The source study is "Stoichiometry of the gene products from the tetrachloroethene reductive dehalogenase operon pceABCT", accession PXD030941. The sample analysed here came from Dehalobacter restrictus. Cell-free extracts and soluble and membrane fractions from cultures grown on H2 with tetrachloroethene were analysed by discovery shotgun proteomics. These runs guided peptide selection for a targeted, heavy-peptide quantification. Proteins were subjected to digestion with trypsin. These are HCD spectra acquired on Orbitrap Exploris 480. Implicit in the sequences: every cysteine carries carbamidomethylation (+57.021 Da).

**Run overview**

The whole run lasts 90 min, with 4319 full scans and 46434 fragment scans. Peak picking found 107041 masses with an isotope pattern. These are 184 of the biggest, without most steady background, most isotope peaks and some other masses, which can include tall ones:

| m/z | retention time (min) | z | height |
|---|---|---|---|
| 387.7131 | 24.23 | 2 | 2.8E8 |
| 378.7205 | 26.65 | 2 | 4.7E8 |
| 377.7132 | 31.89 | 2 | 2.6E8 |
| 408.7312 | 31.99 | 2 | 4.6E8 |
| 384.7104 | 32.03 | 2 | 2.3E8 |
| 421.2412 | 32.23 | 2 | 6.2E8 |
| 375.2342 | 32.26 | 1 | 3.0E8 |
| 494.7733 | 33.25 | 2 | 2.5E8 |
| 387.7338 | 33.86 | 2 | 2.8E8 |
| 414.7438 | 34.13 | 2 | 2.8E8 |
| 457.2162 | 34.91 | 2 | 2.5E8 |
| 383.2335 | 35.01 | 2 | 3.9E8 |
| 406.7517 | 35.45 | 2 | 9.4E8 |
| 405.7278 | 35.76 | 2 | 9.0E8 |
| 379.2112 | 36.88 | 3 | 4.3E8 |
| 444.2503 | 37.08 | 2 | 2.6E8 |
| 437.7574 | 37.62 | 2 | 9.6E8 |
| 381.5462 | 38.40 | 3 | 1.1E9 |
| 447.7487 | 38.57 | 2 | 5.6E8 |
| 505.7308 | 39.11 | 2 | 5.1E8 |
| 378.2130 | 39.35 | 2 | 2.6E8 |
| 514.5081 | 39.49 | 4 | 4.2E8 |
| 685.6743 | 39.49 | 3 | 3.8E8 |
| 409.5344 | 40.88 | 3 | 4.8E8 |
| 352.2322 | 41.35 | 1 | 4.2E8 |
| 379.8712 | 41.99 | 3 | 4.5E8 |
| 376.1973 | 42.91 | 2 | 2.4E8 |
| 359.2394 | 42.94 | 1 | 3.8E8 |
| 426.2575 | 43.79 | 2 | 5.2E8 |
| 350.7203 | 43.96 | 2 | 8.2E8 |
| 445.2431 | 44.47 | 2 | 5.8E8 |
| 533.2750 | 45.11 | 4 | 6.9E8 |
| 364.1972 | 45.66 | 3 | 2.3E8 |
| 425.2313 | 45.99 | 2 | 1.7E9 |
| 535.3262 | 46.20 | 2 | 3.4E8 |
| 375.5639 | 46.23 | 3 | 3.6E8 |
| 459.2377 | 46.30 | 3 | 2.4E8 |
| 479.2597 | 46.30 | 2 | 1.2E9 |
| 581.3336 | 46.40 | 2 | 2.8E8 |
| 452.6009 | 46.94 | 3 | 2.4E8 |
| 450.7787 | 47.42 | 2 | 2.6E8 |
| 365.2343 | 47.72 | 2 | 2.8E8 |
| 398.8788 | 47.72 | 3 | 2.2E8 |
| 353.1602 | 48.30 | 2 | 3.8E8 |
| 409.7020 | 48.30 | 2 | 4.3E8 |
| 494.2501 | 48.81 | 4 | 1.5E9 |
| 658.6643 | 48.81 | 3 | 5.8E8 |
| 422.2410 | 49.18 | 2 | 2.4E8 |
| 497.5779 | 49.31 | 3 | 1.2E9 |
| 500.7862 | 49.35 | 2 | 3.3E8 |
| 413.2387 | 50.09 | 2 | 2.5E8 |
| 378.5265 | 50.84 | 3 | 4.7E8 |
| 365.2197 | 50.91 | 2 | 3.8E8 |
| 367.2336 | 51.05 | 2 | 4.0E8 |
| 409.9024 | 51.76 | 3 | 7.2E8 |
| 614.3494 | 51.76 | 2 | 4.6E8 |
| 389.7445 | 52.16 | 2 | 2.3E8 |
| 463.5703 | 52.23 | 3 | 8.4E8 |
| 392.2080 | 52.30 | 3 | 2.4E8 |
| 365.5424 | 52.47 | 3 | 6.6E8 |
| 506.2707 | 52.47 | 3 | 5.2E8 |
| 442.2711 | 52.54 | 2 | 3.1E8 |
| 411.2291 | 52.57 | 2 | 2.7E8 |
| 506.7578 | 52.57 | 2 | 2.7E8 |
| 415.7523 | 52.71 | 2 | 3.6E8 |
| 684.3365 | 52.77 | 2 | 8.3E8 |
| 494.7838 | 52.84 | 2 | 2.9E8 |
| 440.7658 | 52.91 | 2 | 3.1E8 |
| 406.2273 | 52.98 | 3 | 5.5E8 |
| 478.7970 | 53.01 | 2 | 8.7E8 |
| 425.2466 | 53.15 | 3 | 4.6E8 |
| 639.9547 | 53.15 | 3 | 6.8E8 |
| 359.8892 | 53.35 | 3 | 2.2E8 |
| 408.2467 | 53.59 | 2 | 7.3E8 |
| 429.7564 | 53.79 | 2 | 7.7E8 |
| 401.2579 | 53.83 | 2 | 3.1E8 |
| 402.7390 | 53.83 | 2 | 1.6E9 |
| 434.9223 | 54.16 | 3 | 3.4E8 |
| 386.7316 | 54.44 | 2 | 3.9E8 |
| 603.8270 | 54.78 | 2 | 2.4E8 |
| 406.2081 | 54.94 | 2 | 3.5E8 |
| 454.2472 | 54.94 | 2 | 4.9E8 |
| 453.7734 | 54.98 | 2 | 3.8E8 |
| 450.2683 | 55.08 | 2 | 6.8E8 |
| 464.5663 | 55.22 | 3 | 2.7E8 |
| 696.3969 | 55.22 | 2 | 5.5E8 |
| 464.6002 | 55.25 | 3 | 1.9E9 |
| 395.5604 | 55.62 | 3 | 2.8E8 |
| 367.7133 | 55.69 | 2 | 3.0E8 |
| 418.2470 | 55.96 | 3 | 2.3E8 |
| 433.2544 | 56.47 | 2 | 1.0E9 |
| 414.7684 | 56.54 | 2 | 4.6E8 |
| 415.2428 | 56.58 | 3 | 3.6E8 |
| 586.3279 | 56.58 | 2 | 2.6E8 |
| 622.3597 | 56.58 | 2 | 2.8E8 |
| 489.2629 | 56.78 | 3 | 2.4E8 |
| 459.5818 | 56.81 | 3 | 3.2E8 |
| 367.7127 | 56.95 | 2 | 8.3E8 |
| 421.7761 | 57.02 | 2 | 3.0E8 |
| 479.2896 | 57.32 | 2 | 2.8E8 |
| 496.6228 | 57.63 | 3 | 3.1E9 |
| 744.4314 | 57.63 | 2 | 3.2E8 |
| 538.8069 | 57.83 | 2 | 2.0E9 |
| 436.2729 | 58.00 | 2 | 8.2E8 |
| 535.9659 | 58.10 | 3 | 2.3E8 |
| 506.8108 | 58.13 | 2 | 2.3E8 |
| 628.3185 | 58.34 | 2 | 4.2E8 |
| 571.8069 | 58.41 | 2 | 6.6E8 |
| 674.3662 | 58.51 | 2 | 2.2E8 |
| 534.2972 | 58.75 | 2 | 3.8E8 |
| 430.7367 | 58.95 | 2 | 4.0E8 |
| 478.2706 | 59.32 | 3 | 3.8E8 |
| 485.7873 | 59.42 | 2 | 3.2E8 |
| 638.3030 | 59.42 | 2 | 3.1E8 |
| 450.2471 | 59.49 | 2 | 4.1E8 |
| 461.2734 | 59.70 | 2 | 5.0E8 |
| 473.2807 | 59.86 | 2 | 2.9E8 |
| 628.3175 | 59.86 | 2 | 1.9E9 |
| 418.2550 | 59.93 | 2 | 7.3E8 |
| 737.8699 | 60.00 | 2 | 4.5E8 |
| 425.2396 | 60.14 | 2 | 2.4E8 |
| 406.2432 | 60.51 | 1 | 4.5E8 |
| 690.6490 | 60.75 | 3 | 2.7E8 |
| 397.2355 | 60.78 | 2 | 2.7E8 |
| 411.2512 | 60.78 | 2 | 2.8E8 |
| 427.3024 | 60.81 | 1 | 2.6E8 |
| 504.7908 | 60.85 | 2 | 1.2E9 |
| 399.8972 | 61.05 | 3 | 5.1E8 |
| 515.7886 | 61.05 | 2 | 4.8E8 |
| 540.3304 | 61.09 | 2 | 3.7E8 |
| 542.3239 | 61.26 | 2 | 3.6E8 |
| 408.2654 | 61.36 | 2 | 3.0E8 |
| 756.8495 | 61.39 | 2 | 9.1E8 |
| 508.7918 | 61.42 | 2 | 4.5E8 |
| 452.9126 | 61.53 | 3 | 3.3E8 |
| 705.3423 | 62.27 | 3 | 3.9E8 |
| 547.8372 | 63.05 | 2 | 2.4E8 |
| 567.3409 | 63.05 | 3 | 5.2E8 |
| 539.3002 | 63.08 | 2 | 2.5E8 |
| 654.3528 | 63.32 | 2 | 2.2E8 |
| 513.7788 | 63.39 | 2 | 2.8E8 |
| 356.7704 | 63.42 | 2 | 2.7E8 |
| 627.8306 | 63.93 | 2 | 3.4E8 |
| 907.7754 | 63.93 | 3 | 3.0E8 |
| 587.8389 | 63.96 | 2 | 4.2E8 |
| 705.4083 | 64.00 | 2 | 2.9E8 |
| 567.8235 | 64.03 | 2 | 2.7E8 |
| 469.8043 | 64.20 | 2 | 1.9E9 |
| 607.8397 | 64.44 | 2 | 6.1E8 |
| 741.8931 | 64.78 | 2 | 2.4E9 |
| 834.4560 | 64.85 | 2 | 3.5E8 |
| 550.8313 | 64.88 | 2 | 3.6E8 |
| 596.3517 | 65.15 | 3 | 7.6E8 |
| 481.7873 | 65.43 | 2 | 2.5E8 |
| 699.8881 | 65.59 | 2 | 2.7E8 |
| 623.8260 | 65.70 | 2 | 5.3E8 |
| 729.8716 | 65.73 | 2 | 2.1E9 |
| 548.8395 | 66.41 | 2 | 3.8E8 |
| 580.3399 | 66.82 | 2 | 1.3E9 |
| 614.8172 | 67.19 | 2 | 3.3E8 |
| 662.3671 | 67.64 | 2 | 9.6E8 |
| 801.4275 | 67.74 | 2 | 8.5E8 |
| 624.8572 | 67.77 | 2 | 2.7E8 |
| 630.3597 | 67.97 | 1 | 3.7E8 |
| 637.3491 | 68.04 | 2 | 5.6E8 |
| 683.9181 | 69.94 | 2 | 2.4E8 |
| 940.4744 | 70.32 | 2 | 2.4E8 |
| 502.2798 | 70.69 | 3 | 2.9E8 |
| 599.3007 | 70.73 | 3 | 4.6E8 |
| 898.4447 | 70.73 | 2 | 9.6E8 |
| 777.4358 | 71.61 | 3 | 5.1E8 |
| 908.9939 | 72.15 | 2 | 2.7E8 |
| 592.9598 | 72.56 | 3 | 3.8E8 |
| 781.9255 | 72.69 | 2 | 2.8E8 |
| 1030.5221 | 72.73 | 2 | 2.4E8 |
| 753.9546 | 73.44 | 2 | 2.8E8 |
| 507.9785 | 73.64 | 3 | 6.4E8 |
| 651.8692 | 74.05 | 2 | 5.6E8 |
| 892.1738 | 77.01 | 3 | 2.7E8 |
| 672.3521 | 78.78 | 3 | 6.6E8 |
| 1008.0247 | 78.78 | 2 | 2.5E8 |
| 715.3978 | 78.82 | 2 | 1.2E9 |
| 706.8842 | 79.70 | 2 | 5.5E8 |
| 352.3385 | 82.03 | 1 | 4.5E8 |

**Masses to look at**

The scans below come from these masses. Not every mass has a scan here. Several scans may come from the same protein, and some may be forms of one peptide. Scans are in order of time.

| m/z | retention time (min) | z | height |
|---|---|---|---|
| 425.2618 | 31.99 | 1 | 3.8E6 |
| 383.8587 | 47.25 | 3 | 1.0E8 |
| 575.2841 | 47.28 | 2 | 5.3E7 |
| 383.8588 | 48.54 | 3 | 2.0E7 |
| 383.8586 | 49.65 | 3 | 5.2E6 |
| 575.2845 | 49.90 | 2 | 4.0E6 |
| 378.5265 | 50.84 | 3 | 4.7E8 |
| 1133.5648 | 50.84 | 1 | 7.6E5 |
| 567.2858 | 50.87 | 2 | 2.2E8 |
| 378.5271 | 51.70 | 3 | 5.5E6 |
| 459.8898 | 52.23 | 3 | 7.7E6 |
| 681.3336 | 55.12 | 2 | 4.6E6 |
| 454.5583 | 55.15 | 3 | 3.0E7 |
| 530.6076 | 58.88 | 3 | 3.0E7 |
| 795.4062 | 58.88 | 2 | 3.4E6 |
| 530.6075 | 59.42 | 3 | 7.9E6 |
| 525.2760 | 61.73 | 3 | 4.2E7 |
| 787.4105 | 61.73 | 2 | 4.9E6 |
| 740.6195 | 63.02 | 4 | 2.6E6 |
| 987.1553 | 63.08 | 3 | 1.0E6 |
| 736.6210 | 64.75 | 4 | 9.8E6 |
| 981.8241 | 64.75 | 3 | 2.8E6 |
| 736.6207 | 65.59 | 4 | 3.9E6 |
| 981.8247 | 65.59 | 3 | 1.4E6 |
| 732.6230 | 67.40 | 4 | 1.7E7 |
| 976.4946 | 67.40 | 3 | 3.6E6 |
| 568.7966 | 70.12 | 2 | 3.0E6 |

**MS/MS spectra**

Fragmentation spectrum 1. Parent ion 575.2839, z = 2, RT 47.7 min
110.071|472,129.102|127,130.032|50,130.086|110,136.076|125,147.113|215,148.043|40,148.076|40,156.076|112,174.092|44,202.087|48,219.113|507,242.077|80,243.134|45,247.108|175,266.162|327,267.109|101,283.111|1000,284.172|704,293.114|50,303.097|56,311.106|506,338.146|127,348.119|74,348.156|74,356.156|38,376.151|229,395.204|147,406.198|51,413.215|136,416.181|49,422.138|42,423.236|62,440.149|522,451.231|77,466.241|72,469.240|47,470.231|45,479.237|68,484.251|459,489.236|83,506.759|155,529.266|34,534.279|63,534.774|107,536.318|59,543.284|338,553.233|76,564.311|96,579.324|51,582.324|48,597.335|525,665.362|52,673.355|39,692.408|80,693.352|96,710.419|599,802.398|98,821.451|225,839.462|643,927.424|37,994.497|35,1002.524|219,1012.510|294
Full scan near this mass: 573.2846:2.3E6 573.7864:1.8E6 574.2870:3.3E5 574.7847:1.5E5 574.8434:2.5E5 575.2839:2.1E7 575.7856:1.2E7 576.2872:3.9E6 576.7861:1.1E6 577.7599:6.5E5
Top hit: M(+15.99)YELLAEHK - 0.99
Source protein: 2-hydroxyacyl-CoA dehydratase (GQ588_12615, A0A857DJ96)
Annotation: y1 (147.11); y2 (284.17); y3 (413.22); y4 (484.25); y5 (597.34); y6 (710.42); y7 (839.46); y8 (1002.52); b2 (311.11); b3 (440.15); b4 (553.23); y1-H2O (129.10); y1-NH3 (130.09); y2-H2O (266.16); y3-H2O (395.20); y4-H2O (466.24); y5-H2O (579.32); y6-H2O (692.41); y7-H2O (821.45); b2-CH4SO (247.11); b3-CH4SO (376.15); b3-H2O (422.14); b4-CH4SO (489.24); b6-CH4SO (673.36); b7-CH4SO (802.40); a2 (283.11); parent-CH4SO²⁺ (543.28); int EL (243.13); int EH (267.11); int YE (293.11); int AEH (338.15); int YEL (406.20); int LAEH (451.23); imm. H (110.07); imm. Y (136.08)

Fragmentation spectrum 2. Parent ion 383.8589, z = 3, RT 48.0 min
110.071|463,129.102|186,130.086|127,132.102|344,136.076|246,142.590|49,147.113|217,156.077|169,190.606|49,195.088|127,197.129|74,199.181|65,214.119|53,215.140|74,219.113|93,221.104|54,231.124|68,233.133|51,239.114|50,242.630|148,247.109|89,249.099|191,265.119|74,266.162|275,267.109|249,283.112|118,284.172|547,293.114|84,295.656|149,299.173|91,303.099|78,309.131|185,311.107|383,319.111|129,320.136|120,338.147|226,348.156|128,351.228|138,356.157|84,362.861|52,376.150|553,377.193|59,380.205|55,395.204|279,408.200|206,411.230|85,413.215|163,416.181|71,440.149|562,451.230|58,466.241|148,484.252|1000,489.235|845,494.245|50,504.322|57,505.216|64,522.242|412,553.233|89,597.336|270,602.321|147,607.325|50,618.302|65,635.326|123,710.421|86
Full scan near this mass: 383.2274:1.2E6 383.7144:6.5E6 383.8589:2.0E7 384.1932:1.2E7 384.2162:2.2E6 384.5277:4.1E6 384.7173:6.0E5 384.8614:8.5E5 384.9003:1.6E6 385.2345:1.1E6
Same neutral mass as scan 1, at another charge and at about the same time. Shared peaks include that scan's b3, b4, y1, y2, y3, y4, y5 and y6.
Top hit: M(+15.99)YELLAEHK - 0.99
Source protein: 2-hydroxyacyl-CoA dehydratase (GQ588_12615, A0A857DJ96)
Annotation: y1 (147.11); y2 (284.17); y2²⁺ (142.59); y3 (413.22); y4 (484.25); y4²⁺ (242.63); y5 (597.34); y5²⁺ (299.17); y6 (710.42); b2 (311.11); b3 (440.15); b4 (553.23); y1-H2O (129.10); y1-NH3 (130.09); y2-H2O (266.16); y3-H2O (395.20); y4-H2O (466.24); y7-H2O²⁺ (411.23); b2-CH4SO (247.11); b3-CH4SO (376.15); b4-CH4SO (489.24); b5-CH4SO (602.32); a2 (283.11); int EH-CO (239.11); int EH-H2O (249.10); int YE-CO (265.12); int EH (267.11); int YE (293.11); int AEH-H2O (320.14); int AEH (338.15); int LAEH (451.23); imm. H (110.07); imm. Y (136.08)

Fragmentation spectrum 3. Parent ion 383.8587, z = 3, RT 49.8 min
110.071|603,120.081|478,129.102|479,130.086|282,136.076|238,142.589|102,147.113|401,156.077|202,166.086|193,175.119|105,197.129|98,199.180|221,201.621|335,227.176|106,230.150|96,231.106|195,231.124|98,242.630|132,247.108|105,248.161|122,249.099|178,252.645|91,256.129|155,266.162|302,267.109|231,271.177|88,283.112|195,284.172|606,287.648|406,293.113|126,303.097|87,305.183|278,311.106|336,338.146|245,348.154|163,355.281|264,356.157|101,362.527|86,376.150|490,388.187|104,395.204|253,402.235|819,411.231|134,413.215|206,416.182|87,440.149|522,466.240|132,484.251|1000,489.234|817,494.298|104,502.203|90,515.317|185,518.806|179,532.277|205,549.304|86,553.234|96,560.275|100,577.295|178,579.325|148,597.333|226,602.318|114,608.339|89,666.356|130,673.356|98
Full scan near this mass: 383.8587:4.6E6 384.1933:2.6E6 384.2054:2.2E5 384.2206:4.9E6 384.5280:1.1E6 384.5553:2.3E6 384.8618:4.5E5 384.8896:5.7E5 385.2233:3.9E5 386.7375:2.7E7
The same precursor as scan 2, but 2 min later. Recurring here: that scan's b4, y1, y2, y2²⁺, y3, y4, y4²⁺ and y5.
Top hit: M(+15.99)YELLAEHK - 0.99
Source protein: 2-hydroxyacyl-CoA dehydratase (GQ588_12615, A0A857DJ96)
Annotation: y1 (147.11); y2 (284.17); y2²⁺ (142.59); y3 (413.22); y4 (484.25); y4²⁺ (242.63); y5 (597.33); b2 (311.11); b3 (440.15); b4 (553.23); y1-H2O (129.10); y1-NH3 (130.09); y2-H2O (266.16); y3-H2O (395.20); y4-H2O (466.24); y5-H2O (579.33); y7-H2O²⁺ (411.23); b2-CH4SO (247.11); b3-CH4SO (376.15); b4-CH4SO (489.23); b5-CH4SO (602.32); b6-CH4SO (673.36); a2 (283.11); parent-CH4SO³⁺ (362.53); int AEH (338.15); imm. H (110.07); imm. Y (136.08)

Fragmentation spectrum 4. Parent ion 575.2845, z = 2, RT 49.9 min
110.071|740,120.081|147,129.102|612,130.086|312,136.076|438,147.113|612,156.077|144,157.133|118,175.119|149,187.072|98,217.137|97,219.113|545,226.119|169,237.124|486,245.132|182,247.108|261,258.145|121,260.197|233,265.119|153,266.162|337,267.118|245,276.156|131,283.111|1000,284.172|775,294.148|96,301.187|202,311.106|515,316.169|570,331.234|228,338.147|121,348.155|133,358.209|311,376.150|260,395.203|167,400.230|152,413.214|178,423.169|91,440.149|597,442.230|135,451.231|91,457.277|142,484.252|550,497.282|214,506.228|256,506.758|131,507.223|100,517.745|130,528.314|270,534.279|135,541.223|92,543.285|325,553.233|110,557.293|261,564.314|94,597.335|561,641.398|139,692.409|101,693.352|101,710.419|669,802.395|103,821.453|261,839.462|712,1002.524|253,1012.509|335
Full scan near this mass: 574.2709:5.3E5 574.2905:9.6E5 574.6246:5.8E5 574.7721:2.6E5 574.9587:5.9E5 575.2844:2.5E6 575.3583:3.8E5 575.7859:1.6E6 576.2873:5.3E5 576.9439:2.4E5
The same neutral mass as scan 3, at another charge and at about the same time. Shared peaks include that scan's b2, b3, b4, y1, y2, y3, y4 and y5.
Top hit: M(+15.99)YELLAEHK - 0.99
Source protein: 2-hydroxyacyl-CoA dehydratase (GQ588_12615, A0A857DJ96)
Annotation: y1 (147.11); y2 (284.17); y3 (413.21); y4 (484.25); y5 (597.34); y6 (710.42); y7 (839.46); y8 (1002.52); b2 (311.11); b3 (440.15); b4 (553.23); y1-H2O (129.10); y1-NH3 (130.09); y2-H2O (266.16); y3-H2O (395.20); y6-H2O (692.41); y7-H2O (821.45); b2-CH4SO (247.11); b3-CH4SO (376.15); b7-CH4SO (802.40); a2 (283.11); parent-CH4SO²⁺ (543.29); int AEH (338.15); int LAEH (451.23); imm. H (110.07); imm. Y (136.08)

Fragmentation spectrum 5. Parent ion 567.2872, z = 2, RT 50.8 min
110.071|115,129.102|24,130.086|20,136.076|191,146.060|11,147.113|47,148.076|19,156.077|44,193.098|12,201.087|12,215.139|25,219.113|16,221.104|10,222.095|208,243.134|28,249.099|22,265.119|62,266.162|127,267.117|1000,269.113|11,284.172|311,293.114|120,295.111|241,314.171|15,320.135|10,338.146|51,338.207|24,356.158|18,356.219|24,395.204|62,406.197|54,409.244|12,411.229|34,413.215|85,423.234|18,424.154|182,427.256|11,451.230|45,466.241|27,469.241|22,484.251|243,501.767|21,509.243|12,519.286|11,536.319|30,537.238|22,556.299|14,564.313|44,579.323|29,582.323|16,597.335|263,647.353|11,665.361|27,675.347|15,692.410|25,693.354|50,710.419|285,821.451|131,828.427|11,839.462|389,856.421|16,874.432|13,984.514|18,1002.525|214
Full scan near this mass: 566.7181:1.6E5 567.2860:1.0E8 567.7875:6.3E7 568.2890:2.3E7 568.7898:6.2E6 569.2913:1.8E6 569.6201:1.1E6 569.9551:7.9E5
Relative to scan 1, this peptide measures about 15.99 Da lighter. Recurring here: scan 1's y1, y2, y3, y4, y5, y6, y7 and y8. Shifted by that mass: that scan's b2 to 295.11, b3 to 424.15, b4 to 537.24.
Top hit: MYELLAEHK - 0.99
Source protein: 2-hydroxyacyl-CoA dehydratase (GQ588_12615, A0A857DJ96)
Annotation: y1 (147.11); y2 (284.17); y3 (413.22); y4 (484.25); y5 (597.34); y6 (710.42); y7 (839.46); y8 (1002.53); y8²⁺ (501.77); b2 (295.11); b3 (424.15); b4 (537.24); y1-H2O (129.10); y1-NH3 (130.09); y2-H2O (266.16); y3-H2O (395.20); y4-H2O (466.24); y5-H2O (579.32); y6-H2O (692.41); y7-H2O (821.45); y7-H2O²⁺ (411.23); y8-H2O (984.51); a2 (267.12); a4 (509.24); int AE (201.09); int EL-CO (215.14); int EL (243.13); int YE-CO (265.12); int YE (293.11); int LAE (314.17); int AEH-H2O (320.14); int AEH (338.15); int ELL-H2O (338.21); int ELL (356.22); int YEL (406.20); int ELLA (427.26); int LAEH (451.23); imm. H (110.07); imm. Y (136.08)

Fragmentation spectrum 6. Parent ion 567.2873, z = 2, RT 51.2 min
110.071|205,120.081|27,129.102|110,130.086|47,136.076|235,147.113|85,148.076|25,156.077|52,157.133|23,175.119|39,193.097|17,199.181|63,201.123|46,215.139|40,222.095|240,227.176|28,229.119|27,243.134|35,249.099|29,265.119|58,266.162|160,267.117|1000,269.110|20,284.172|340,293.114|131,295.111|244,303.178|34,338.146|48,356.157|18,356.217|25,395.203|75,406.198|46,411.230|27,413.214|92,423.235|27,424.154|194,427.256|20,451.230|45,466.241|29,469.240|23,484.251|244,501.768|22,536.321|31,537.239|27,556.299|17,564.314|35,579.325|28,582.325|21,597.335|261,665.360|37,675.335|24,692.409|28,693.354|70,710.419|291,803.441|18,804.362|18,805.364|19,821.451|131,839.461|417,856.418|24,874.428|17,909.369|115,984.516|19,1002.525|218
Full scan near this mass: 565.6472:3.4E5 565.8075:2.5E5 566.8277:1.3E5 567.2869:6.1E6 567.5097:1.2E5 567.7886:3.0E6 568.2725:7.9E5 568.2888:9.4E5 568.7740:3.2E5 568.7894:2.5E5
Same precursor as scan 5 and at about the same time. The peaks in common include scan 5's y2, y3, y4, y5, y6, y7, y8 and y8²⁺.
Top hit: MYELLAEHK - 0.99
Source protein: 2-hydroxyacyl-CoA dehydratase (GQ588_12615, A0A857DJ96)
Annotation: y1 (147.11); y2 (284.17); y3 (413.21); y4 (484.25); y5 (597.34); y6 (710.42); y7 (839.46); y8 (1002.53); y8²⁺ (501.77); b2 (295.11); b3 (424.15); b4 (537.24); y1-H2O (129.10); y1-NH3 (130.09); y2-H2O (266.16); y3-H2O (395.20); y4-H2O (466.24); y5-H2O (579.33); y6-H2O (692.41); y7-H2O (821.45); y7-H2O²⁺ (411.23); y8-H2O (984.52); a2 (267.12); int LL-CO (199.18); int EL-CO (215.14); int LL (227.18); int EL (243.13); int YE-CO (265.12); int YE (293.11); int AEH (338.15); int ELL (356.22); int YEL (406.20); int ELLA (427.26); int LAEH (451.23); imm. H (110.07); imm. Y (136.08)

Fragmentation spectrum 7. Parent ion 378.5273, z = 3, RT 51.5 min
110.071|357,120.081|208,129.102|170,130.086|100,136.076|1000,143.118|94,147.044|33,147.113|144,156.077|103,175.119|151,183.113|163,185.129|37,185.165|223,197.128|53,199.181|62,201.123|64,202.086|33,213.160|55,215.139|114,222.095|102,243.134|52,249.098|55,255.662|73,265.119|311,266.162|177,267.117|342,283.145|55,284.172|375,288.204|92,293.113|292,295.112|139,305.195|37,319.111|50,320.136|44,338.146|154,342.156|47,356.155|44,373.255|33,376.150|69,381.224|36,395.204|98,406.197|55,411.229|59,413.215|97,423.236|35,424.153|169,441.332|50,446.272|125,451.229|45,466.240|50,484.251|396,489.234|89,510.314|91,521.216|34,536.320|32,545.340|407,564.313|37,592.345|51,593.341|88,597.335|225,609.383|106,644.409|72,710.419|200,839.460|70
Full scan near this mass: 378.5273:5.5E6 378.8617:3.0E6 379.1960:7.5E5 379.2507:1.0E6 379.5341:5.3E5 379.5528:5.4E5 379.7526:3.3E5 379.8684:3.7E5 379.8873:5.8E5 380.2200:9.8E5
Same neutral mass as scan 6, at another charge and at about the same time. Recurring here: scan 6's b3, y1, y2, y3, y4, y5, y6 and y7.
Top hit: MYELLAEHK - 0.99
Source protein: 2-hydroxyacyl-CoA dehydratase (GQ588_12615, A0A857DJ96)
Annotation: y1 (147.11); y2 (284.17); y3 (413.22); y4 (484.25); y5 (597.34); y6 (710.42); y7 (839.46); b2 (295.11); b3 (424.15); y1-H2O (129.10); y1-NH3 (130.09); y2-H2O (266.16); y3-H2O (395.20); y4-H2O (466.24); y7-H2O²⁺ (411.23); a2 (267.12); int LA (185.13); int EL-CO (215.14); int EL (243.13); int YE-CO (265.12); int YE (293.11); int AEH-H2O (320.14); int AEH (338.15); int YEL (406.20); int LAEH (451.23); imm. H (110.07); imm. Y (136.08)

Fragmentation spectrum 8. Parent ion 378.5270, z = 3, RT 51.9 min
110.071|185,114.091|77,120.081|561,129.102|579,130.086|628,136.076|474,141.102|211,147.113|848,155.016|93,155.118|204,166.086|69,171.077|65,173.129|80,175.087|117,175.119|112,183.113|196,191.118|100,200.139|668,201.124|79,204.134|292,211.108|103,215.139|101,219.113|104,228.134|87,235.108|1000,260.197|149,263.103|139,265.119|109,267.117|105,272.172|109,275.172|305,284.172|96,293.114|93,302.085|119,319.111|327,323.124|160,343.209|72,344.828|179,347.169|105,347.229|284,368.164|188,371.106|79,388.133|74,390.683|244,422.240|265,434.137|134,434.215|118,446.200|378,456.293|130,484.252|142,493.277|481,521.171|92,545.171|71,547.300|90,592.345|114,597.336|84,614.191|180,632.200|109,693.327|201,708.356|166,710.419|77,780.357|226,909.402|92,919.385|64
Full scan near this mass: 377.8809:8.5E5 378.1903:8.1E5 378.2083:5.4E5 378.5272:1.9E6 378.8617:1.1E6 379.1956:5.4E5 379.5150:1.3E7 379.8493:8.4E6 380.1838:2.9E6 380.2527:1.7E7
Same neutral mass as scan 5, at another charge. Shared peaks include that scan's y1, y2, y4, y5 and y6.
Top hit: MYELLAEHK - 0.99
Source protein: 2-hydroxyacyl-CoA dehydratase (GQ588_12615, A0A857DJ96)
Annotation: y1 (147.11); y2 (284.17); y4 (484.25); y5 (597.34); y6 (710.42); y1-H2O (129.10); y1-NH3 (130.09); a2 (267.12); imm. H (110.07); imm. Y (136.08)

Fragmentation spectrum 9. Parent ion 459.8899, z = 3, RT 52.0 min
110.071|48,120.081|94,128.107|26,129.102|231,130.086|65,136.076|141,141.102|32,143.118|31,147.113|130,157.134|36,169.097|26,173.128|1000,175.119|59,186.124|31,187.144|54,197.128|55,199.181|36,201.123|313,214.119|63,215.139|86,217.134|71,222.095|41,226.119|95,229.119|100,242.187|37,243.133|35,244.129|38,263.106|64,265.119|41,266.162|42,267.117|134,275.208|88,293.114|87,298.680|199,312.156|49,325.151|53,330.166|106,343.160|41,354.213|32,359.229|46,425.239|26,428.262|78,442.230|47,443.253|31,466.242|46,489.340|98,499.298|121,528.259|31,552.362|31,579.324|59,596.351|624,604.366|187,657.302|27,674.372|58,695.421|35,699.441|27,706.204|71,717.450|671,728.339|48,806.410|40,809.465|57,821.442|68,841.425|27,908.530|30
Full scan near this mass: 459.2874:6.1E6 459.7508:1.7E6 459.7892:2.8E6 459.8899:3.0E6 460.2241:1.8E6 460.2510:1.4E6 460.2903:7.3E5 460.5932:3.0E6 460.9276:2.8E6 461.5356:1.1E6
Against scan 7, this peptide measures about 244.09 Da heavier. Shifted by that mass: that scan's y2 to 528.26 (y4 here), y3 to 657.30 (y5 here), y4 to 728.34 (y6 here), y5 to 841.43 (y7 here).
Top hit: MYELLAEHKPM(+15.99) - 0.70
Source protein: 2-hydroxyacyl-CoA dehydratase (GQ588_12615, A0A857DJ96), if the peptide is right
Annotation: y2 (263.11); y4 (528.26); y5 (657.30); y6 (728.34); y7 (841.43); a2 (267.12); imm. H (110.07); imm. Y (136.08)

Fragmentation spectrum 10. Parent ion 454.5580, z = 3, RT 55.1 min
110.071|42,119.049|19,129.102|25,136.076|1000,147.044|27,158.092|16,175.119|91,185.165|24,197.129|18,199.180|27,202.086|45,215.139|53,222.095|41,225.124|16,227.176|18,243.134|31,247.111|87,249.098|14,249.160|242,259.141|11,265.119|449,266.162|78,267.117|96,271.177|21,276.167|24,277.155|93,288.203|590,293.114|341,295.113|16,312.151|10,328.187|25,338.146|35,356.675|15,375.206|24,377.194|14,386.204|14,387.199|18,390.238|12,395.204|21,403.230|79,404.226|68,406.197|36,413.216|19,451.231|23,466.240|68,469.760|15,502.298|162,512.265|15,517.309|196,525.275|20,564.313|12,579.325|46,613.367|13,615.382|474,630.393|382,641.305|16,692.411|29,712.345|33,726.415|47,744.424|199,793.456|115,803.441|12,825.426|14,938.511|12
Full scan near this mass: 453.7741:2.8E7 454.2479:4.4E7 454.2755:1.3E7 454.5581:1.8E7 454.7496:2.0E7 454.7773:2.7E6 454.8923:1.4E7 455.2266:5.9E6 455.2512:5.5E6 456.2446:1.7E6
Compared with scan 7, this peptide measures about 228.09 Da heavier. Recurring here: that scan's b2. Moved by the same mass: scan 7's y1 to 375.21 (y3 here), y2 to 512.27 (y4 here), y3 to 641.31 (y5 here), y4 to 712.35 (y6 here), y5 to 825.43 (y7 here).
Top hit: MYELLAEHKPM - 0.98
Source protein: 2-hydroxyacyl-CoA dehydratase (GQ588_12615, A0A857DJ96)
Annotation: y2 (247.11); y3 (375.21); y4 (512.27); y5 (641.31); y6 (712.35); y6²⁺ (356.68); y7 (825.43); y7²⁺ (413.22); y8 (938.51); y8²⁺ (469.76); b2 (295.11); y5-H2O²⁺ (312.15); y9-H2O²⁺ (525.28); a2 (267.12); int AEH (338.15); int EHK-H2O (377.19); int EHK (395.20); int YEL (406.20); int LAEH (451.23); int AEHK (466.24); imm. H (110.07); imm. Y (136.08)

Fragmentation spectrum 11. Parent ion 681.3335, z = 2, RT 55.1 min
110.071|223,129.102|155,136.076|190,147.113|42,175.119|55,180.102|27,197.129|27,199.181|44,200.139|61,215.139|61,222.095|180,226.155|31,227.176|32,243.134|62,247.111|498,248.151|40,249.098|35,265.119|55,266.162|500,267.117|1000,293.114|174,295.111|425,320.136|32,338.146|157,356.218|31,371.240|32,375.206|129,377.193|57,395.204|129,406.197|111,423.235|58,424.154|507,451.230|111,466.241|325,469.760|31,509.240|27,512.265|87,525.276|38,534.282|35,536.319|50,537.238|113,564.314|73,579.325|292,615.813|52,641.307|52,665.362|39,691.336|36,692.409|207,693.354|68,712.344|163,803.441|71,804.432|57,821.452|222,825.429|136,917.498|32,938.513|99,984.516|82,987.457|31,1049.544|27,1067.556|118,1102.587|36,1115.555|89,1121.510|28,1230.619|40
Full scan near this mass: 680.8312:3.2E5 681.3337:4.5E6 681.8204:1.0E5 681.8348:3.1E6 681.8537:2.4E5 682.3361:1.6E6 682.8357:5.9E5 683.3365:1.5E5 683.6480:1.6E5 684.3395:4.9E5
Same neutral mass as scan 10, at another charge and at about the same time. Recurring here: scan 10's y2, y3, y4, y5, y6, y7, y8 and y8²⁺.
Top hit: MYELLAEHKPM - 0.99
Source protein: 2-hydroxyacyl-CoA dehydratase (GQ588_12615, A0A857DJ96)
Annotation: y2 (247.11); y3 (375.21); y4 (512.27); y5 (641.31); y6 (712.34); y7 (825.43); y8 (938.51); y8²⁺ (469.76); y9 (1067.56); y9²⁺ (534.28); y10 (1230.62); y10²⁺ (615.81); b2 (295.11); b3 (424.15); b4 (537.24); b8 (987.46); b9 (1115.56); y9-H2O (1049.54); y9-H2O²⁺ (525.28); a2 (267.12); a4 (509.24); int LL-CO (199.18); int EL-CO (215.14); int KP (226.16); int LL (227.18); int EL (243.13); int YE-CO (265.12); int HK (266.16); int YE (293.11); int AEH-H2O (320.14); int AEH (338.15); int ELL (356.22); int EHK-H2O (377.19); int EHK (395.20); int YEL (406.20); int LAEH (451.23); int AEHK (466.24); imm. H (110.07); imm. Y (136.08)

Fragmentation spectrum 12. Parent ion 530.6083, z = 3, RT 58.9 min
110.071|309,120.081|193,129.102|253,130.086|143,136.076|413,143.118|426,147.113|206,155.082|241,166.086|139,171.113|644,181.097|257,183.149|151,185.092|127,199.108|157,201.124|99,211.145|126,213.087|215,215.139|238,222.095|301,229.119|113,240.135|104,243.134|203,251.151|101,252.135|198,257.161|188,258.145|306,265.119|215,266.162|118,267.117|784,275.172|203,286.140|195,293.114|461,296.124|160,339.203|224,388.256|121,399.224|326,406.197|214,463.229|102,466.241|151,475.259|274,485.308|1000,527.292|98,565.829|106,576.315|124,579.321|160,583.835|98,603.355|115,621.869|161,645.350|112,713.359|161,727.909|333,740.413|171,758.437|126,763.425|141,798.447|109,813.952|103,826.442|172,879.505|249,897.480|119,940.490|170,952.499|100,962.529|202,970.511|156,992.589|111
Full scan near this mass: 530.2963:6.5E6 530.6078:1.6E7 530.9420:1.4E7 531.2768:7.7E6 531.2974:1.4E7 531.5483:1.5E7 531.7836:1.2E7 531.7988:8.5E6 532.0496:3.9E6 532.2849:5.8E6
Compared with scan 11, this peptide measures about 228.15 Da heavier. Moved by the same mass, divided by the ion's charge: that scan's y2 to 475.26 (y4 here), y3 to 603.36 (y5 here), y4 to 740.41 (y6 here), y6 to 940.49 (y8 here), y8²⁺ to 583.84 (y10²⁺ here).
Top hit: MYELLAEHKPM(+15.99)IV - 0.85
Source protein: 2-hydroxyacyl-CoA dehydratase (GQ588_12615, A0A857DJ96)
Annotation: y4 (475.26); y5 (603.36); y6 (740.41); y8 (940.49); y9²⁺ (527.29); y10²⁺ (583.84); a2 (267.12); imm. H (110.07); imm. Y (136.08)

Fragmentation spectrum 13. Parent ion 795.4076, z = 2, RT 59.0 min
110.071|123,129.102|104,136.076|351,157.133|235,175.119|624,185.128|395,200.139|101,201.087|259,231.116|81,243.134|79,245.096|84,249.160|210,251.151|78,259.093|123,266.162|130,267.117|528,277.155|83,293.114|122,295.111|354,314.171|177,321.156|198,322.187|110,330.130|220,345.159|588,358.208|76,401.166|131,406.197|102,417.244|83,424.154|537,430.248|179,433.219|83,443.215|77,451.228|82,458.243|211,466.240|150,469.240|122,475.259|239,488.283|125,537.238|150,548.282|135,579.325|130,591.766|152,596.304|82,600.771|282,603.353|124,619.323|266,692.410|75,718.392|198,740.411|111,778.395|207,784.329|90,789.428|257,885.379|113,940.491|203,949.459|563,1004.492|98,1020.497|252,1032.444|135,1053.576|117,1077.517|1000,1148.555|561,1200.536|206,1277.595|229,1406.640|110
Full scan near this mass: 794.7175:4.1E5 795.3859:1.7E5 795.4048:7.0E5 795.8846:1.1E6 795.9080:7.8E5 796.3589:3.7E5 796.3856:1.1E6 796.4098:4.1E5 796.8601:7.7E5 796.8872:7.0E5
Same neutral mass as scan 12, in a different charge state and at about the same time. The peaks in common include that scan's y4, y5, y6 and y8.
Top hit: MYELLAEHKPM(+15.99)IV - 0.99
Source protein: 2-hydroxyacyl-CoA dehydratase (GQ588_12615, A0A857DJ96)
Annotation: y4 (475.26); y5 (603.35); y6 (740.41); y8 (940.49); y9 (1053.58); b2 (295.11); b3 (424.15); b4 (537.24); a2 (267.12); int LAE (314.17); int YEL (406.20); int LAEH (451.23); int AEHK (466.24); imm. H (110.07); imm. Y (136.08)

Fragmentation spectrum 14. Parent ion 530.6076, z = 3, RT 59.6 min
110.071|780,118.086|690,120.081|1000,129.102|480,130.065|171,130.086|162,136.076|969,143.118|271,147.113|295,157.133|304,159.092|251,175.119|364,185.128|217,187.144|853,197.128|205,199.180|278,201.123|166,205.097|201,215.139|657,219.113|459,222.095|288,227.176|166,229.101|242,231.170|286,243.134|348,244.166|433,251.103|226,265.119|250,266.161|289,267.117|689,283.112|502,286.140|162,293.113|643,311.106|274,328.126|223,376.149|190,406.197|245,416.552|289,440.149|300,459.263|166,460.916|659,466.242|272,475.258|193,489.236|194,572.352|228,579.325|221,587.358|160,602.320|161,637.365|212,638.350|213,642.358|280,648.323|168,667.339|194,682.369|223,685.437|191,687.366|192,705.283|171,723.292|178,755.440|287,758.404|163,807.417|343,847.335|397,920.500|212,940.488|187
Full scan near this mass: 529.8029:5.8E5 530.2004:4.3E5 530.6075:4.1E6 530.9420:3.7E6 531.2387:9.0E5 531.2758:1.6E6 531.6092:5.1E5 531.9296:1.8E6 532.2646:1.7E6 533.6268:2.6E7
Compared with scan 2, this peptide measures about 440.25 Da heavier. The peaks in common include scan 2's b2 and b3. Shifted by that mass: that scan's y1 to 587.36 (y5 here).
Top hit: M(+15.99)YELLAEHKPMIV - 0.65
Source protein: 2-hydroxyacyl-CoA dehydratase (GQ588_12615, A0A857DJ96), if the peptide is right
Annotation: y1 (118.09); y2 (231.17); y4 (459.26); y5 (587.36); b2 (311.11); b3 (440.15); b3-CH4SO (376.15); b4-CH4SO (489.24); b5-CH4SO (602.32); a2 (283.11); imm. H (110.07); imm. Y (136.08)

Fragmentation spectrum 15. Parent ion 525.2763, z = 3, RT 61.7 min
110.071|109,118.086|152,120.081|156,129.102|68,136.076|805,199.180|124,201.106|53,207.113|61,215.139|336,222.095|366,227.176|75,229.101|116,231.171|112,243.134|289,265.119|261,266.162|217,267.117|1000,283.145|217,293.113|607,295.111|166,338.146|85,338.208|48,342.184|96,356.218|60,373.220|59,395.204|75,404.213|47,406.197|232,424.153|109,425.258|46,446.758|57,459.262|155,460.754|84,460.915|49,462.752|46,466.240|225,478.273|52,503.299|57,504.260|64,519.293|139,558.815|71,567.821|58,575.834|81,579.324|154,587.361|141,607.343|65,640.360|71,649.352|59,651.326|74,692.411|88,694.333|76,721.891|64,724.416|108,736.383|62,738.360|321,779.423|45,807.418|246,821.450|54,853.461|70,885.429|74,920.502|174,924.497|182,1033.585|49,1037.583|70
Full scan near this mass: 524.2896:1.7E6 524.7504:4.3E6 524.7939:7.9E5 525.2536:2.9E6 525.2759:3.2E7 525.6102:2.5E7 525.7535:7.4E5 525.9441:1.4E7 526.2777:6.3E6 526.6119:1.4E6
Compared with scan 13, the neutral mass is about 15.99 Da lighter. Recurring here: scan 13's b2 and b3. Moved by the same mass: that scan's y4 to 459.26, y5 to 587.36, y6 to 724.42, y8 to 924.50, y9 to 1037.58.
Top hit: MYELLAEHKPMIV - 0.99
Source protein: 2-hydroxyacyl-CoA dehydratase (GQ588_12615, A0A857DJ96)
Annotation: y1 (118.09); y2 (231.17); y4 (459.26); y5 (587.36); y6 (724.42); y7 (853.46); y8 (924.50); y8²⁺ (462.75); y9 (1037.58); y9²⁺ (519.29); y10²⁺ (575.83); y11²⁺ (640.36); y12²⁺ (721.89); b2 (295.11); b3 (424.15); a2 (267.12); int AEH (338.15); int ELL-H2O (338.21); int PMI (342.18); int ELL (356.22); int EHK (395.20); int YEL (406.20); int AEHK (466.24); imm. H (110.07); imm. Y (136.08)

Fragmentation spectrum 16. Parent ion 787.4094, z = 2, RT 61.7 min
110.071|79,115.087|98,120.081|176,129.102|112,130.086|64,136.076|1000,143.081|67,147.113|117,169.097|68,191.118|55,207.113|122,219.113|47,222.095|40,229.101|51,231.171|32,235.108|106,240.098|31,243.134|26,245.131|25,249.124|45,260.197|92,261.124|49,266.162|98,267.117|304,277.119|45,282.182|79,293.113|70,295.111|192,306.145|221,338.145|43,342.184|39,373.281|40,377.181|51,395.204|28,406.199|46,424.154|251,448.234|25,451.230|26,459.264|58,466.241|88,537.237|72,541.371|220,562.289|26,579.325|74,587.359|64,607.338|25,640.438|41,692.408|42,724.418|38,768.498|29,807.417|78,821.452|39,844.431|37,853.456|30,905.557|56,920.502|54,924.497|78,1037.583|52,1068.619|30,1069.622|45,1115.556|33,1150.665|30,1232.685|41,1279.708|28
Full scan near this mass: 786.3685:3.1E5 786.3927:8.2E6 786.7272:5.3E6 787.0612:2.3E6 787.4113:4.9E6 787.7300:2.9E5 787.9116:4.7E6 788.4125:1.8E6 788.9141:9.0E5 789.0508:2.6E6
The same neutral mass as scan 15, in a different charge state and at about the same time. Shared peaks include scan 15's b3, y2, y4, y5, y6, y7, y8 and y9.
Top hit: MYELLAEHKPMIV - 0.99
Source protein: 2-hydroxyacyl-CoA dehydratase (GQ588_12615, A0A857DJ96)
Annotation: y2 (231.17); y4 (459.26); y5 (587.36); y6 (724.42); y7 (853.46); y8 (924.50); y9 (1037.58); y10 (1150.67); y11 (1279.71); b2 (295.11); b3 (424.15); b4 (537.24); b9 (1115.56); a2 (267.12); int PM (229.10); int EL (243.13); int MI (245.13); int HK (266.16); int YE (293.11); int AEH (338.15); int PMI (342.18); int EHK (395.20); int YEL (406.20); int LAEH (451.23); int AEHK (466.24); imm. H (110.07); imm. Y (136.08)

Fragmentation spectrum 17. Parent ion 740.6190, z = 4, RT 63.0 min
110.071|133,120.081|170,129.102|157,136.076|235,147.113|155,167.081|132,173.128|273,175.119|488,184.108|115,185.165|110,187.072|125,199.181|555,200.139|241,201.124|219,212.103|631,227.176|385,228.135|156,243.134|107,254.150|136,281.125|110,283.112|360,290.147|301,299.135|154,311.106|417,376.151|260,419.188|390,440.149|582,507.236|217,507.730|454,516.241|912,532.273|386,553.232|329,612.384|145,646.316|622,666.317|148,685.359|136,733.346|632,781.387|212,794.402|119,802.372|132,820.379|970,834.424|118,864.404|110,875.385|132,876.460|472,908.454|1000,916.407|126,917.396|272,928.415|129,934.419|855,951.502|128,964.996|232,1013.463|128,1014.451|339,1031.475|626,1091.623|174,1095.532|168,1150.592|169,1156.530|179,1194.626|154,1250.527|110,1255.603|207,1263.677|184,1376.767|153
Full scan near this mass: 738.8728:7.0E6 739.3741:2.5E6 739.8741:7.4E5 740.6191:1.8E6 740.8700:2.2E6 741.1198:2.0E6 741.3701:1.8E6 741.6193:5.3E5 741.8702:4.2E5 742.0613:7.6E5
Relative to scan 2, the neutral mass is about 1809.89 Da heavier. The peaks in common include that scan's b2, b3 and b4.
Top hit: M(+15.99)YELLAEHKPM(+15.99)IVLDIPNSSNLEDR - 0.99
Source protein: 2-hydroxyacyl-CoA dehydratase (GQ588_12615, A0A857DJ96)
Annotation: y1 (175.12); y2 (290.15); y3 (419.19); y4 (532.27); y5 (646.32); y6 (733.35); y7 (820.38); y8 (934.42); y9 (1031.48); y9²⁺ (516.24); b2 (311.11); b3 (440.15); b4 (553.23); b5 (666.32); b13²⁺ (794.40); b15²⁺ (908.45); b16²⁺ (965.00); y7-H2O (802.37); y8-H2O (916.41); y8-NH3 (917.40); y9-H2O (1013.46); y9-NH3 (1014.45); y9-H2O²⁺ (507.24); y9-NH3²⁺ (507.73); b3-CH4SO (376.15); a2 (283.11); int PN-CO (184.11); int NL-CO (200.14); int PN (212.10); int NL (228.14); int EL (243.13); int PNS-H2O (281.13); int PNS (299.14); int PM(+15.99)IVLD (685.36); imm. H (110.07); imm. Y (136.08)
Another precursor seems to contribute: LIVDLM(+15.99)YEGGISR/2 at m/z 741.39, with b2 (227.18); y7 (781.39); y8 (928.42); y10 (1156.53); y11 (1255.60)

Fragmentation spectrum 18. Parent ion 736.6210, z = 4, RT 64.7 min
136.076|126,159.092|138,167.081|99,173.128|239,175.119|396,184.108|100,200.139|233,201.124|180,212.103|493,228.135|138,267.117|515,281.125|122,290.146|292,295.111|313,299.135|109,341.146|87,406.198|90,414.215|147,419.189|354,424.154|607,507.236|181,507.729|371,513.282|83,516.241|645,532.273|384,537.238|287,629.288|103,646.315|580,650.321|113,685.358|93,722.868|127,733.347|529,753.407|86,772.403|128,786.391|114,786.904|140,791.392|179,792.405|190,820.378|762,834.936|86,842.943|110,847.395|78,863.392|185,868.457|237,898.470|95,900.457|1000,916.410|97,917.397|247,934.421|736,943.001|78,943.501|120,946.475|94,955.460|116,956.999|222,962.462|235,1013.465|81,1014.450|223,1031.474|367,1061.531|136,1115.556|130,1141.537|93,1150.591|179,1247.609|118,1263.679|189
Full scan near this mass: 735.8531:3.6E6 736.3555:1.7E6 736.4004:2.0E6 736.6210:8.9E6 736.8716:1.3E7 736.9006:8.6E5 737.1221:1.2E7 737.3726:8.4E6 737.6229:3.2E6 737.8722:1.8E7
Relative to scan 17, this peptide measures about 15.99 Da lighter. Recurring here: that scan's y3, y4, y5, y6, y7, y8, y9 and y9²⁺. Moved by the same mass, divided by the ion's charge: scan 17's b2 to 295.11, b3 to 424.15, b4 to 537.24, b5 to 650.32, b15²⁺ to 900.46.
Top hit: MYELLAEHKPM(+15.99)IVLDIPNSSNLEDR - 0.99
Source protein: 2-hydroxyacyl-CoA dehydratase (GQ588_12615, A0A857DJ96)
Annotation: y1 (175.12); y2 (290.15); y3 (419.19); y4 (532.27); y5 (646.32); y6 (733.35); y7 (820.38); y8 (934.42); y9 (1031.47); y9²⁺ (516.24); b2 (295.11); b3 (424.15); b4 (537.24); b5 (650.32); b9 (1115.56); b14²⁺ (842.94); b15²⁺ (900.46); b16²⁺ (957.00); y5-NH3 (629.29); y8-H2O (916.41); y8-NH3 (917.40); y9-H2O (1013.47); y9-NH3 (1014.45); y9-H2O²⁺ (507.24); y9-NH3²⁺ (507.73); a2 (267.12); int PN-CO (184.11); int NL-CO (200.14); int PN (212.10); int NL (228.14); int PNS-H2O (281.13); int PNS (299.14); int YEL (406.20); int PM(+15.99)IVLD (685.36); imm. Y (136.08)

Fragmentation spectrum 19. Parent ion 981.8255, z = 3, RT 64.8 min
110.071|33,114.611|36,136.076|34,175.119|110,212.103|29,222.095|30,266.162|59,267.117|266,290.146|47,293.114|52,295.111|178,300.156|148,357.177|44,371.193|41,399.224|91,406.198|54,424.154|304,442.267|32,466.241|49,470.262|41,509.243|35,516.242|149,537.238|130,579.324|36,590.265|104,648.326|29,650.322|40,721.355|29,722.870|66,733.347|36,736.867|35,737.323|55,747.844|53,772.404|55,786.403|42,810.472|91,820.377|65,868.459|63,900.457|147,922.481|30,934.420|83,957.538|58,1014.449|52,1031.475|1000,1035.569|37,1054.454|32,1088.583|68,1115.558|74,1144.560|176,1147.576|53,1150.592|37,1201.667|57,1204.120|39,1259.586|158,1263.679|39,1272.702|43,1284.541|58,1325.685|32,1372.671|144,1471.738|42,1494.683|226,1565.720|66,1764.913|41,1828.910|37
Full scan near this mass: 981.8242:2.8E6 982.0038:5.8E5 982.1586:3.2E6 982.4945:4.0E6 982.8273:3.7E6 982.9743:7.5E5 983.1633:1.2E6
The same neutral mass as scan 18, in a different charge state and at about the same time. Shared peaks include scan 18's b15²⁺, y1, y2, y6, y7, y8, y9 and y9²⁺.
Top hit: MYELLAEHKPM(+15.99)IVLDIPNSSNLEDR - 0.99
Source protein: 2-hydroxyacyl-CoA dehydratase (GQ588_12615, A0A857DJ96)
Annotation: y1 (175.12); y2 (290.15); y6 (733.35); y7 (820.38); y8 (934.42); y9 (1031.48); y9²⁺ (516.24); y10 (1144.56); y11 (1259.59); y12 (1372.67); y13 (1471.74); y16 (1828.91); y20²⁺ (1147.58); y21²⁺ (1204.12); b2 (295.11); b3 (424.15); b4 (537.24); b5 (650.32); b6 (721.36); b9 (1115.56); b12²⁺ (736.87); b13²⁺ (786.40); b15²⁺ (900.46); y9-NH3 (1014.45); y16-CH4SO (1764.91); a2 (267.12); a4 (509.24); int PN (212.10); int HK (266.16); int YE (293.11); int NLE (357.18); int YEL (406.20); int AEHK (466.24); imm. H (110.07); imm. Y (136.08)

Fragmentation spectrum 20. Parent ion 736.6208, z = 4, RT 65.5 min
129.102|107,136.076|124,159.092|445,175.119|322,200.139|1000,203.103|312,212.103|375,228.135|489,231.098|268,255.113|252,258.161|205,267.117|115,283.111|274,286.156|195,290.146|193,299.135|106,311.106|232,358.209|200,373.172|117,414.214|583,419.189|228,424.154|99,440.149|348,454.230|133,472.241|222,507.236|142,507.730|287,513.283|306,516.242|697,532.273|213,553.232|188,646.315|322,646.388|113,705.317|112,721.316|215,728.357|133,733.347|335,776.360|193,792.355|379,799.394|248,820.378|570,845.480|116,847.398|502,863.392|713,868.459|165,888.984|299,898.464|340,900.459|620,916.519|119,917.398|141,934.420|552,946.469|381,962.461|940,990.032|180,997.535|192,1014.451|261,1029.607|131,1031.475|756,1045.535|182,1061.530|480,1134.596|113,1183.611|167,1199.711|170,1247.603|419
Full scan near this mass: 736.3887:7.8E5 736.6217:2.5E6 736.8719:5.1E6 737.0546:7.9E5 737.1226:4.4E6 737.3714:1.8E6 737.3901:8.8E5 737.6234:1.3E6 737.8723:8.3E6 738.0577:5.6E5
The same neutral mass as scan 19, at another charge. A modification may sit on another residue here, which would move the fragments between the two sites. Recurring here: scan 19's b15²⁺, y1, y2, y6, y7, y8, y9 and y9²⁺.
Top hit: M(+15.99)YELLAEHKPMIVLDIPNSSNLEDR - 0.99
Source protein: 2-hydroxyacyl-CoA dehydratase (GQ588_12615, A0A857DJ96)
Annotation: y1 (175.12); y2 (290.15); y3 (419.19); y4 (532.27); y5 (646.32); y6 (733.35); y7 (820.38); y8 (934.42); y9 (1031.48); y9²⁺ (516.24); b2 (311.11); b3 (440.15); b4 (553.23); b15²⁺ (900.46); y8-NH3 (917.40); y9-NH3 (1014.45); y9-H2O²⁺ (507.24); y9-NH3²⁺ (507.73); b12-NH3²⁺ (728.36); a2 (283.11); int PNS (299.14); imm. Y (136.08)

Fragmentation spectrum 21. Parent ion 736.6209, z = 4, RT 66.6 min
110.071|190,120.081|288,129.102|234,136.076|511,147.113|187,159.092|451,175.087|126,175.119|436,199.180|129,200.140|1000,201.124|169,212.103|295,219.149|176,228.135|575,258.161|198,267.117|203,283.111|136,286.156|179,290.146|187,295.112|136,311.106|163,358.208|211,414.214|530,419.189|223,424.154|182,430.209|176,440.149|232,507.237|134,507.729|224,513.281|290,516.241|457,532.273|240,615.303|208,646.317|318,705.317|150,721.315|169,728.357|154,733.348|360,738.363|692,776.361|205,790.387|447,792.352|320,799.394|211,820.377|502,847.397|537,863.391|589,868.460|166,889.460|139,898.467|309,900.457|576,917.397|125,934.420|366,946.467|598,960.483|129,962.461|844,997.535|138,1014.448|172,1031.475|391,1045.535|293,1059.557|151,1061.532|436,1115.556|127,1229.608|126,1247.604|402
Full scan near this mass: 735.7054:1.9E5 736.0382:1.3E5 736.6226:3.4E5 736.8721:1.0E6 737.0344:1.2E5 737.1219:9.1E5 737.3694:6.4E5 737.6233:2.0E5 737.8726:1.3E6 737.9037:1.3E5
The same neutral mass as scan 19, in a different charge state, but 2 min later. Recurring here: that scan's b15²⁺, y1, y2, y6, y7, y8, y9 and y9²⁺.
Top hit: MYELLAEHKPM(+15.99)IVLDIPNSSNLEDR - 0.60 or M(+15.99)YELLAEHKPMIVLDIPNSSNLEDR - 0.35
These differ only in where the modification sits.
Source protein: 2-hydroxyacyl-CoA dehydratase (GQ588_12615, A0A857DJ96)
Annotation (top candidate): y1 (175.12); y2 (290.15); y3 (419.19); y4 (532.27); y5 (646.32); y6 (733.35); y7 (820.38); y8 (934.42); y9 (1031.48); y9²⁺ (516.24); b2 (295.11); b3 (424.15); b9 (1115.56); b15²⁺ (900.46); y8-NH3 (917.40); y9-NH3 (1014.45); y9-H2O²⁺ (507.24); y9-NH3²⁺ (507.73); b12-NH3²⁺ (728.36); a2 (267.12); imm. H (110.07); imm. Y (136.08)

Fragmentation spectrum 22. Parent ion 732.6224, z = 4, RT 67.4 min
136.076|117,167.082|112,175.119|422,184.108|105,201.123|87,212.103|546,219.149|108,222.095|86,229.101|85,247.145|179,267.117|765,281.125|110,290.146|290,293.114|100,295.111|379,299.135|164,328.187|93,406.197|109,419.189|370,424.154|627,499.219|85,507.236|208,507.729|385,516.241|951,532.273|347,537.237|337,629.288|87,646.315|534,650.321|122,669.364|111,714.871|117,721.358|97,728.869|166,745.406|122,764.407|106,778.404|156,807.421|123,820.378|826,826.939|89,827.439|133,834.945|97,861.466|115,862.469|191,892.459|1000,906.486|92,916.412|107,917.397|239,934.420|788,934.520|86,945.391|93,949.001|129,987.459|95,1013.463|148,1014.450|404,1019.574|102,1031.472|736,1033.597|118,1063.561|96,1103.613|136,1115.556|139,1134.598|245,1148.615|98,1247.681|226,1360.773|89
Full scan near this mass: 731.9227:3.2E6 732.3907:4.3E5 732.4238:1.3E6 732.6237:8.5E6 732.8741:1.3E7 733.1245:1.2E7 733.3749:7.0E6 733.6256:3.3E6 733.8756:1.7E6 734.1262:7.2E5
Against scan 20, this peptide measures about 15.99 Da lighter. Recurring here: scan 20's y2, y3, y4, y5, y7, y8, y9 and y9²⁺. Shifted by that mass, divided by the ion's charge: scan 20's b2 to 295.11, b3 to 424.15, b4 to 537.24, b15²⁺ to 892.46.
Top hit: MYELLAEHKPMIVLDIPNSSNLEDR - 0.99
Source protein: 2-hydroxyacyl-CoA dehydratase (GQ588_12615, A0A857DJ96)
Annotation: y1 (175.12); y2 (290.15); y3 (419.19); y4 (532.27); y5 (646.32); y7 (820.38); y8 (934.42); y9 (1031.47); y9²⁺ (516.24); b2 (295.11); b3 (424.15); b4 (537.24); b5 (650.32); b6 (721.36); b8 (987.46); b9 (1115.56); b12²⁺ (728.87); b13²⁺ (778.40); b14²⁺ (834.95); b15²⁺ (892.46); b16²⁺ (949.00); y5-NH3 (629.29); y8-H2O (916.41); y8-NH3 (917.40); y9-H2O (1013.46); y9-NH3 (1014.45); y9-H2O²⁺ (507.24); y9-NH3²⁺ (507.73); a2 (267.12); int PN-CO (184.11); int PN (212.10); int PM (229.10); int PNS-H2O (281.13); int YE (293.11); int PNS (299.14); int VLD (328.19); int YEL (406.20); int PMIVLD (669.36); imm. Y (136.08)

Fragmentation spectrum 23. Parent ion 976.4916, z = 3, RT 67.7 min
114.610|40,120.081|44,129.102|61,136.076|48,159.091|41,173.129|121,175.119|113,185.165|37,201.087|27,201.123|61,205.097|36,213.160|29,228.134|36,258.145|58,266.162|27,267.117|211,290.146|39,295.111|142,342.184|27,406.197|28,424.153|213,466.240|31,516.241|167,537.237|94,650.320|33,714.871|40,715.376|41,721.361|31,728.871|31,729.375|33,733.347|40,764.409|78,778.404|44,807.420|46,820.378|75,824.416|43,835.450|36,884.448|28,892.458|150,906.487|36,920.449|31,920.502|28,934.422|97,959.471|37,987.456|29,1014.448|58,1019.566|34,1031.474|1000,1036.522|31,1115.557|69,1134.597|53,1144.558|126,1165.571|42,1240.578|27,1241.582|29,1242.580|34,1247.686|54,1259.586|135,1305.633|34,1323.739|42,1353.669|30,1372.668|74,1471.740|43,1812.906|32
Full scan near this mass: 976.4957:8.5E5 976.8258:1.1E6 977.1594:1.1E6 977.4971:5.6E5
The same neutral mass as scan 22, at another charge and at about the same time. The peaks in common include that scan's b13²⁺, b15²⁺, y1, y2, y7, y8, y9 and y9²⁺.
Top hit: MYELLAEHKPMIVLDIPNSSNLEDR - 0.99
Source protein: 2-hydroxyacyl-CoA dehydratase (GQ588_12615, A0A857DJ96)
Annotation: y1 (175.12); y2 (290.15); y6 (733.35); y7 (820.38); y8 (934.42); y9 (1031.47); y9²⁺ (516.24); y10 (1144.56); y11 (1259.59); y12 (1372.67); y13 (1471.74); y16 (1812.91); b2 (295.11); b3 (424.15); b4 (537.24); b5 (650.32); b6 (721.36); b8 (987.46); b9 (1115.56); b12²⁺ (728.87); b13²⁺ (778.40); b15²⁺ (892.46); y9-NH3 (1014.45); y11-H2O (1241.58); a2 (267.12); a8 (959.47); int IV-CO (185.17); int AE (201.09); int IV (213.16); int NL (228.13); int HK (266.16); int PMI (342.18); int YEL (406.20); int AEHK (466.24); imm. Y (136.08); b12²⁺ iso1 (729.38); y11-H2O iso1 (1242.58)

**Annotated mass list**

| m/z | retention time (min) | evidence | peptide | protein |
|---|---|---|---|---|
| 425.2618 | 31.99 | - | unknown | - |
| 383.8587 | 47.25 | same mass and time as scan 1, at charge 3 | M(+15.99)YELLAEHK | 2-hydroxyacyl-CoA dehydratase (A0A857DJ96) |
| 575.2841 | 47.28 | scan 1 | M(+15.99)YELLAEHK | 2-hydroxyacyl-CoA dehydratase (A0A857DJ96) |
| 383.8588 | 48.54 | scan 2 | M(+15.99)YELLAEHK | 2-hydroxyacyl-CoA dehydratase (A0A857DJ96) |
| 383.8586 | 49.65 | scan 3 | M(+15.99)YELLAEHK | 2-hydroxyacyl-CoA dehydratase (A0A857DJ96) |
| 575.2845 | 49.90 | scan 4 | M(+15.99)YELLAEHK | 2-hydroxyacyl-CoA dehydratase (A0A857DJ96) |
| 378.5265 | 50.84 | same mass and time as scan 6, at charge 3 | MYELLAEHK | 2-hydroxyacyl-CoA dehydratase (A0A857DJ96) |
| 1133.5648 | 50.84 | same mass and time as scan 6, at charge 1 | MYELLAEHK | 2-hydroxyacyl-CoA dehydratase (A0A857DJ96) |
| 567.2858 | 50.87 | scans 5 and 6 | MYELLAEHK | 2-hydroxyacyl-CoA dehydratase (A0A857DJ96) |
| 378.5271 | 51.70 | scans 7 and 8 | MYELLAEHK | 2-hydroxyacyl-CoA dehydratase (A0A857DJ96) |
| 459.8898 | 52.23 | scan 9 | MYELLAEHKPM(+15.99) (uncertain) | 2-hydroxyacyl-CoA dehydratase (A0A857DJ96), if the peptide is right |
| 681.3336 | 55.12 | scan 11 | MYELLAEHKPM | 2-hydroxyacyl-CoA dehydratase (A0A857DJ96) |
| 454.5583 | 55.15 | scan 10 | MYELLAEHKPM | 2-hydroxyacyl-CoA dehydratase (A0A857DJ96) |
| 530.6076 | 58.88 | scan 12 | MYELLAEHKPM(+15.99)IV | 2-hydroxyacyl-CoA dehydratase (A0A857DJ96) |
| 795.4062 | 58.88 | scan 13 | MYELLAEHKPM(+15.99)IV | 2-hydroxyacyl-CoA dehydratase (A0A857DJ96) |
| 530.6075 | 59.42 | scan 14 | M(+15.99)YELLAEHKPMIV (uncertain) | 2-hydroxyacyl-CoA dehydratase (A0A857DJ96), if the peptide is right |
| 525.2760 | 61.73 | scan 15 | MYELLAEHKPMIV | 2-hydroxyacyl-CoA dehydratase (A0A857DJ96) |
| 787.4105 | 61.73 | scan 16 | MYELLAEHKPMIV | 2-hydroxyacyl-CoA dehydratase (A0A857DJ96) |
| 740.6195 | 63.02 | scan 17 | M(+15.99)YELLAEHKPM(+15.99)IVLDIPNSSNLEDR | 2-hydroxyacyl-CoA dehydratase (A0A857DJ96) |
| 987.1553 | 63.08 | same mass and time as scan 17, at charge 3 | M(+15.99)YELLAEHKPM(+15.99)IVLDIPNSSNLEDR | 2-hydroxyacyl-CoA dehydratase (A0A857DJ96) |
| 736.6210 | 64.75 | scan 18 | MYELLAEHKPM(+15.99)IVLDIPNSSNLEDR | 2-hydroxyacyl-CoA dehydratase (A0A857DJ96) |
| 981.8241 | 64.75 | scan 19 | MYELLAEHKPM(+15.99)IVLDIPNSSNLEDR | 2-hydroxyacyl-CoA dehydratase (A0A857DJ96) |
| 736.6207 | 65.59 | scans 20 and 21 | M(+15.99)YELLAEHKPMIVLDIPNSSNLEDR | 2-hydroxyacyl-CoA dehydratase (A0A857DJ96) |
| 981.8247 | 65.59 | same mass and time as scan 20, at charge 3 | M(+15.99)YELLAEHKPMIVLDIPNSSNLEDR | 2-hydroxyacyl-CoA dehydratase (A0A857DJ96) |
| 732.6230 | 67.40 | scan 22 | MYELLAEHKPMIVLDIPNSSNLEDR | 2-hydroxyacyl-CoA dehydratase (A0A857DJ96) |
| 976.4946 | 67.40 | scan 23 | MYELLAEHKPMIVLDIPNSSNLEDR | 2-hydroxyacyl-CoA dehydratase (A0A857DJ96) |
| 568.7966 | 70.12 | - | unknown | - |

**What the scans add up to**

- Scans 1, 2, 3, 4, 5, 6, 7, 8, 10, 11, 12, 13, 15, 16, 17, 18, 19, 20, 21, 22 and 23: 4 peptides of 2-hydroxyacyl-CoA dehydratase (GQ588_12615, A0A857DJ96). These scans cover residues 109-133 of its 380 residues. Scans 9 and 14 may belong here too.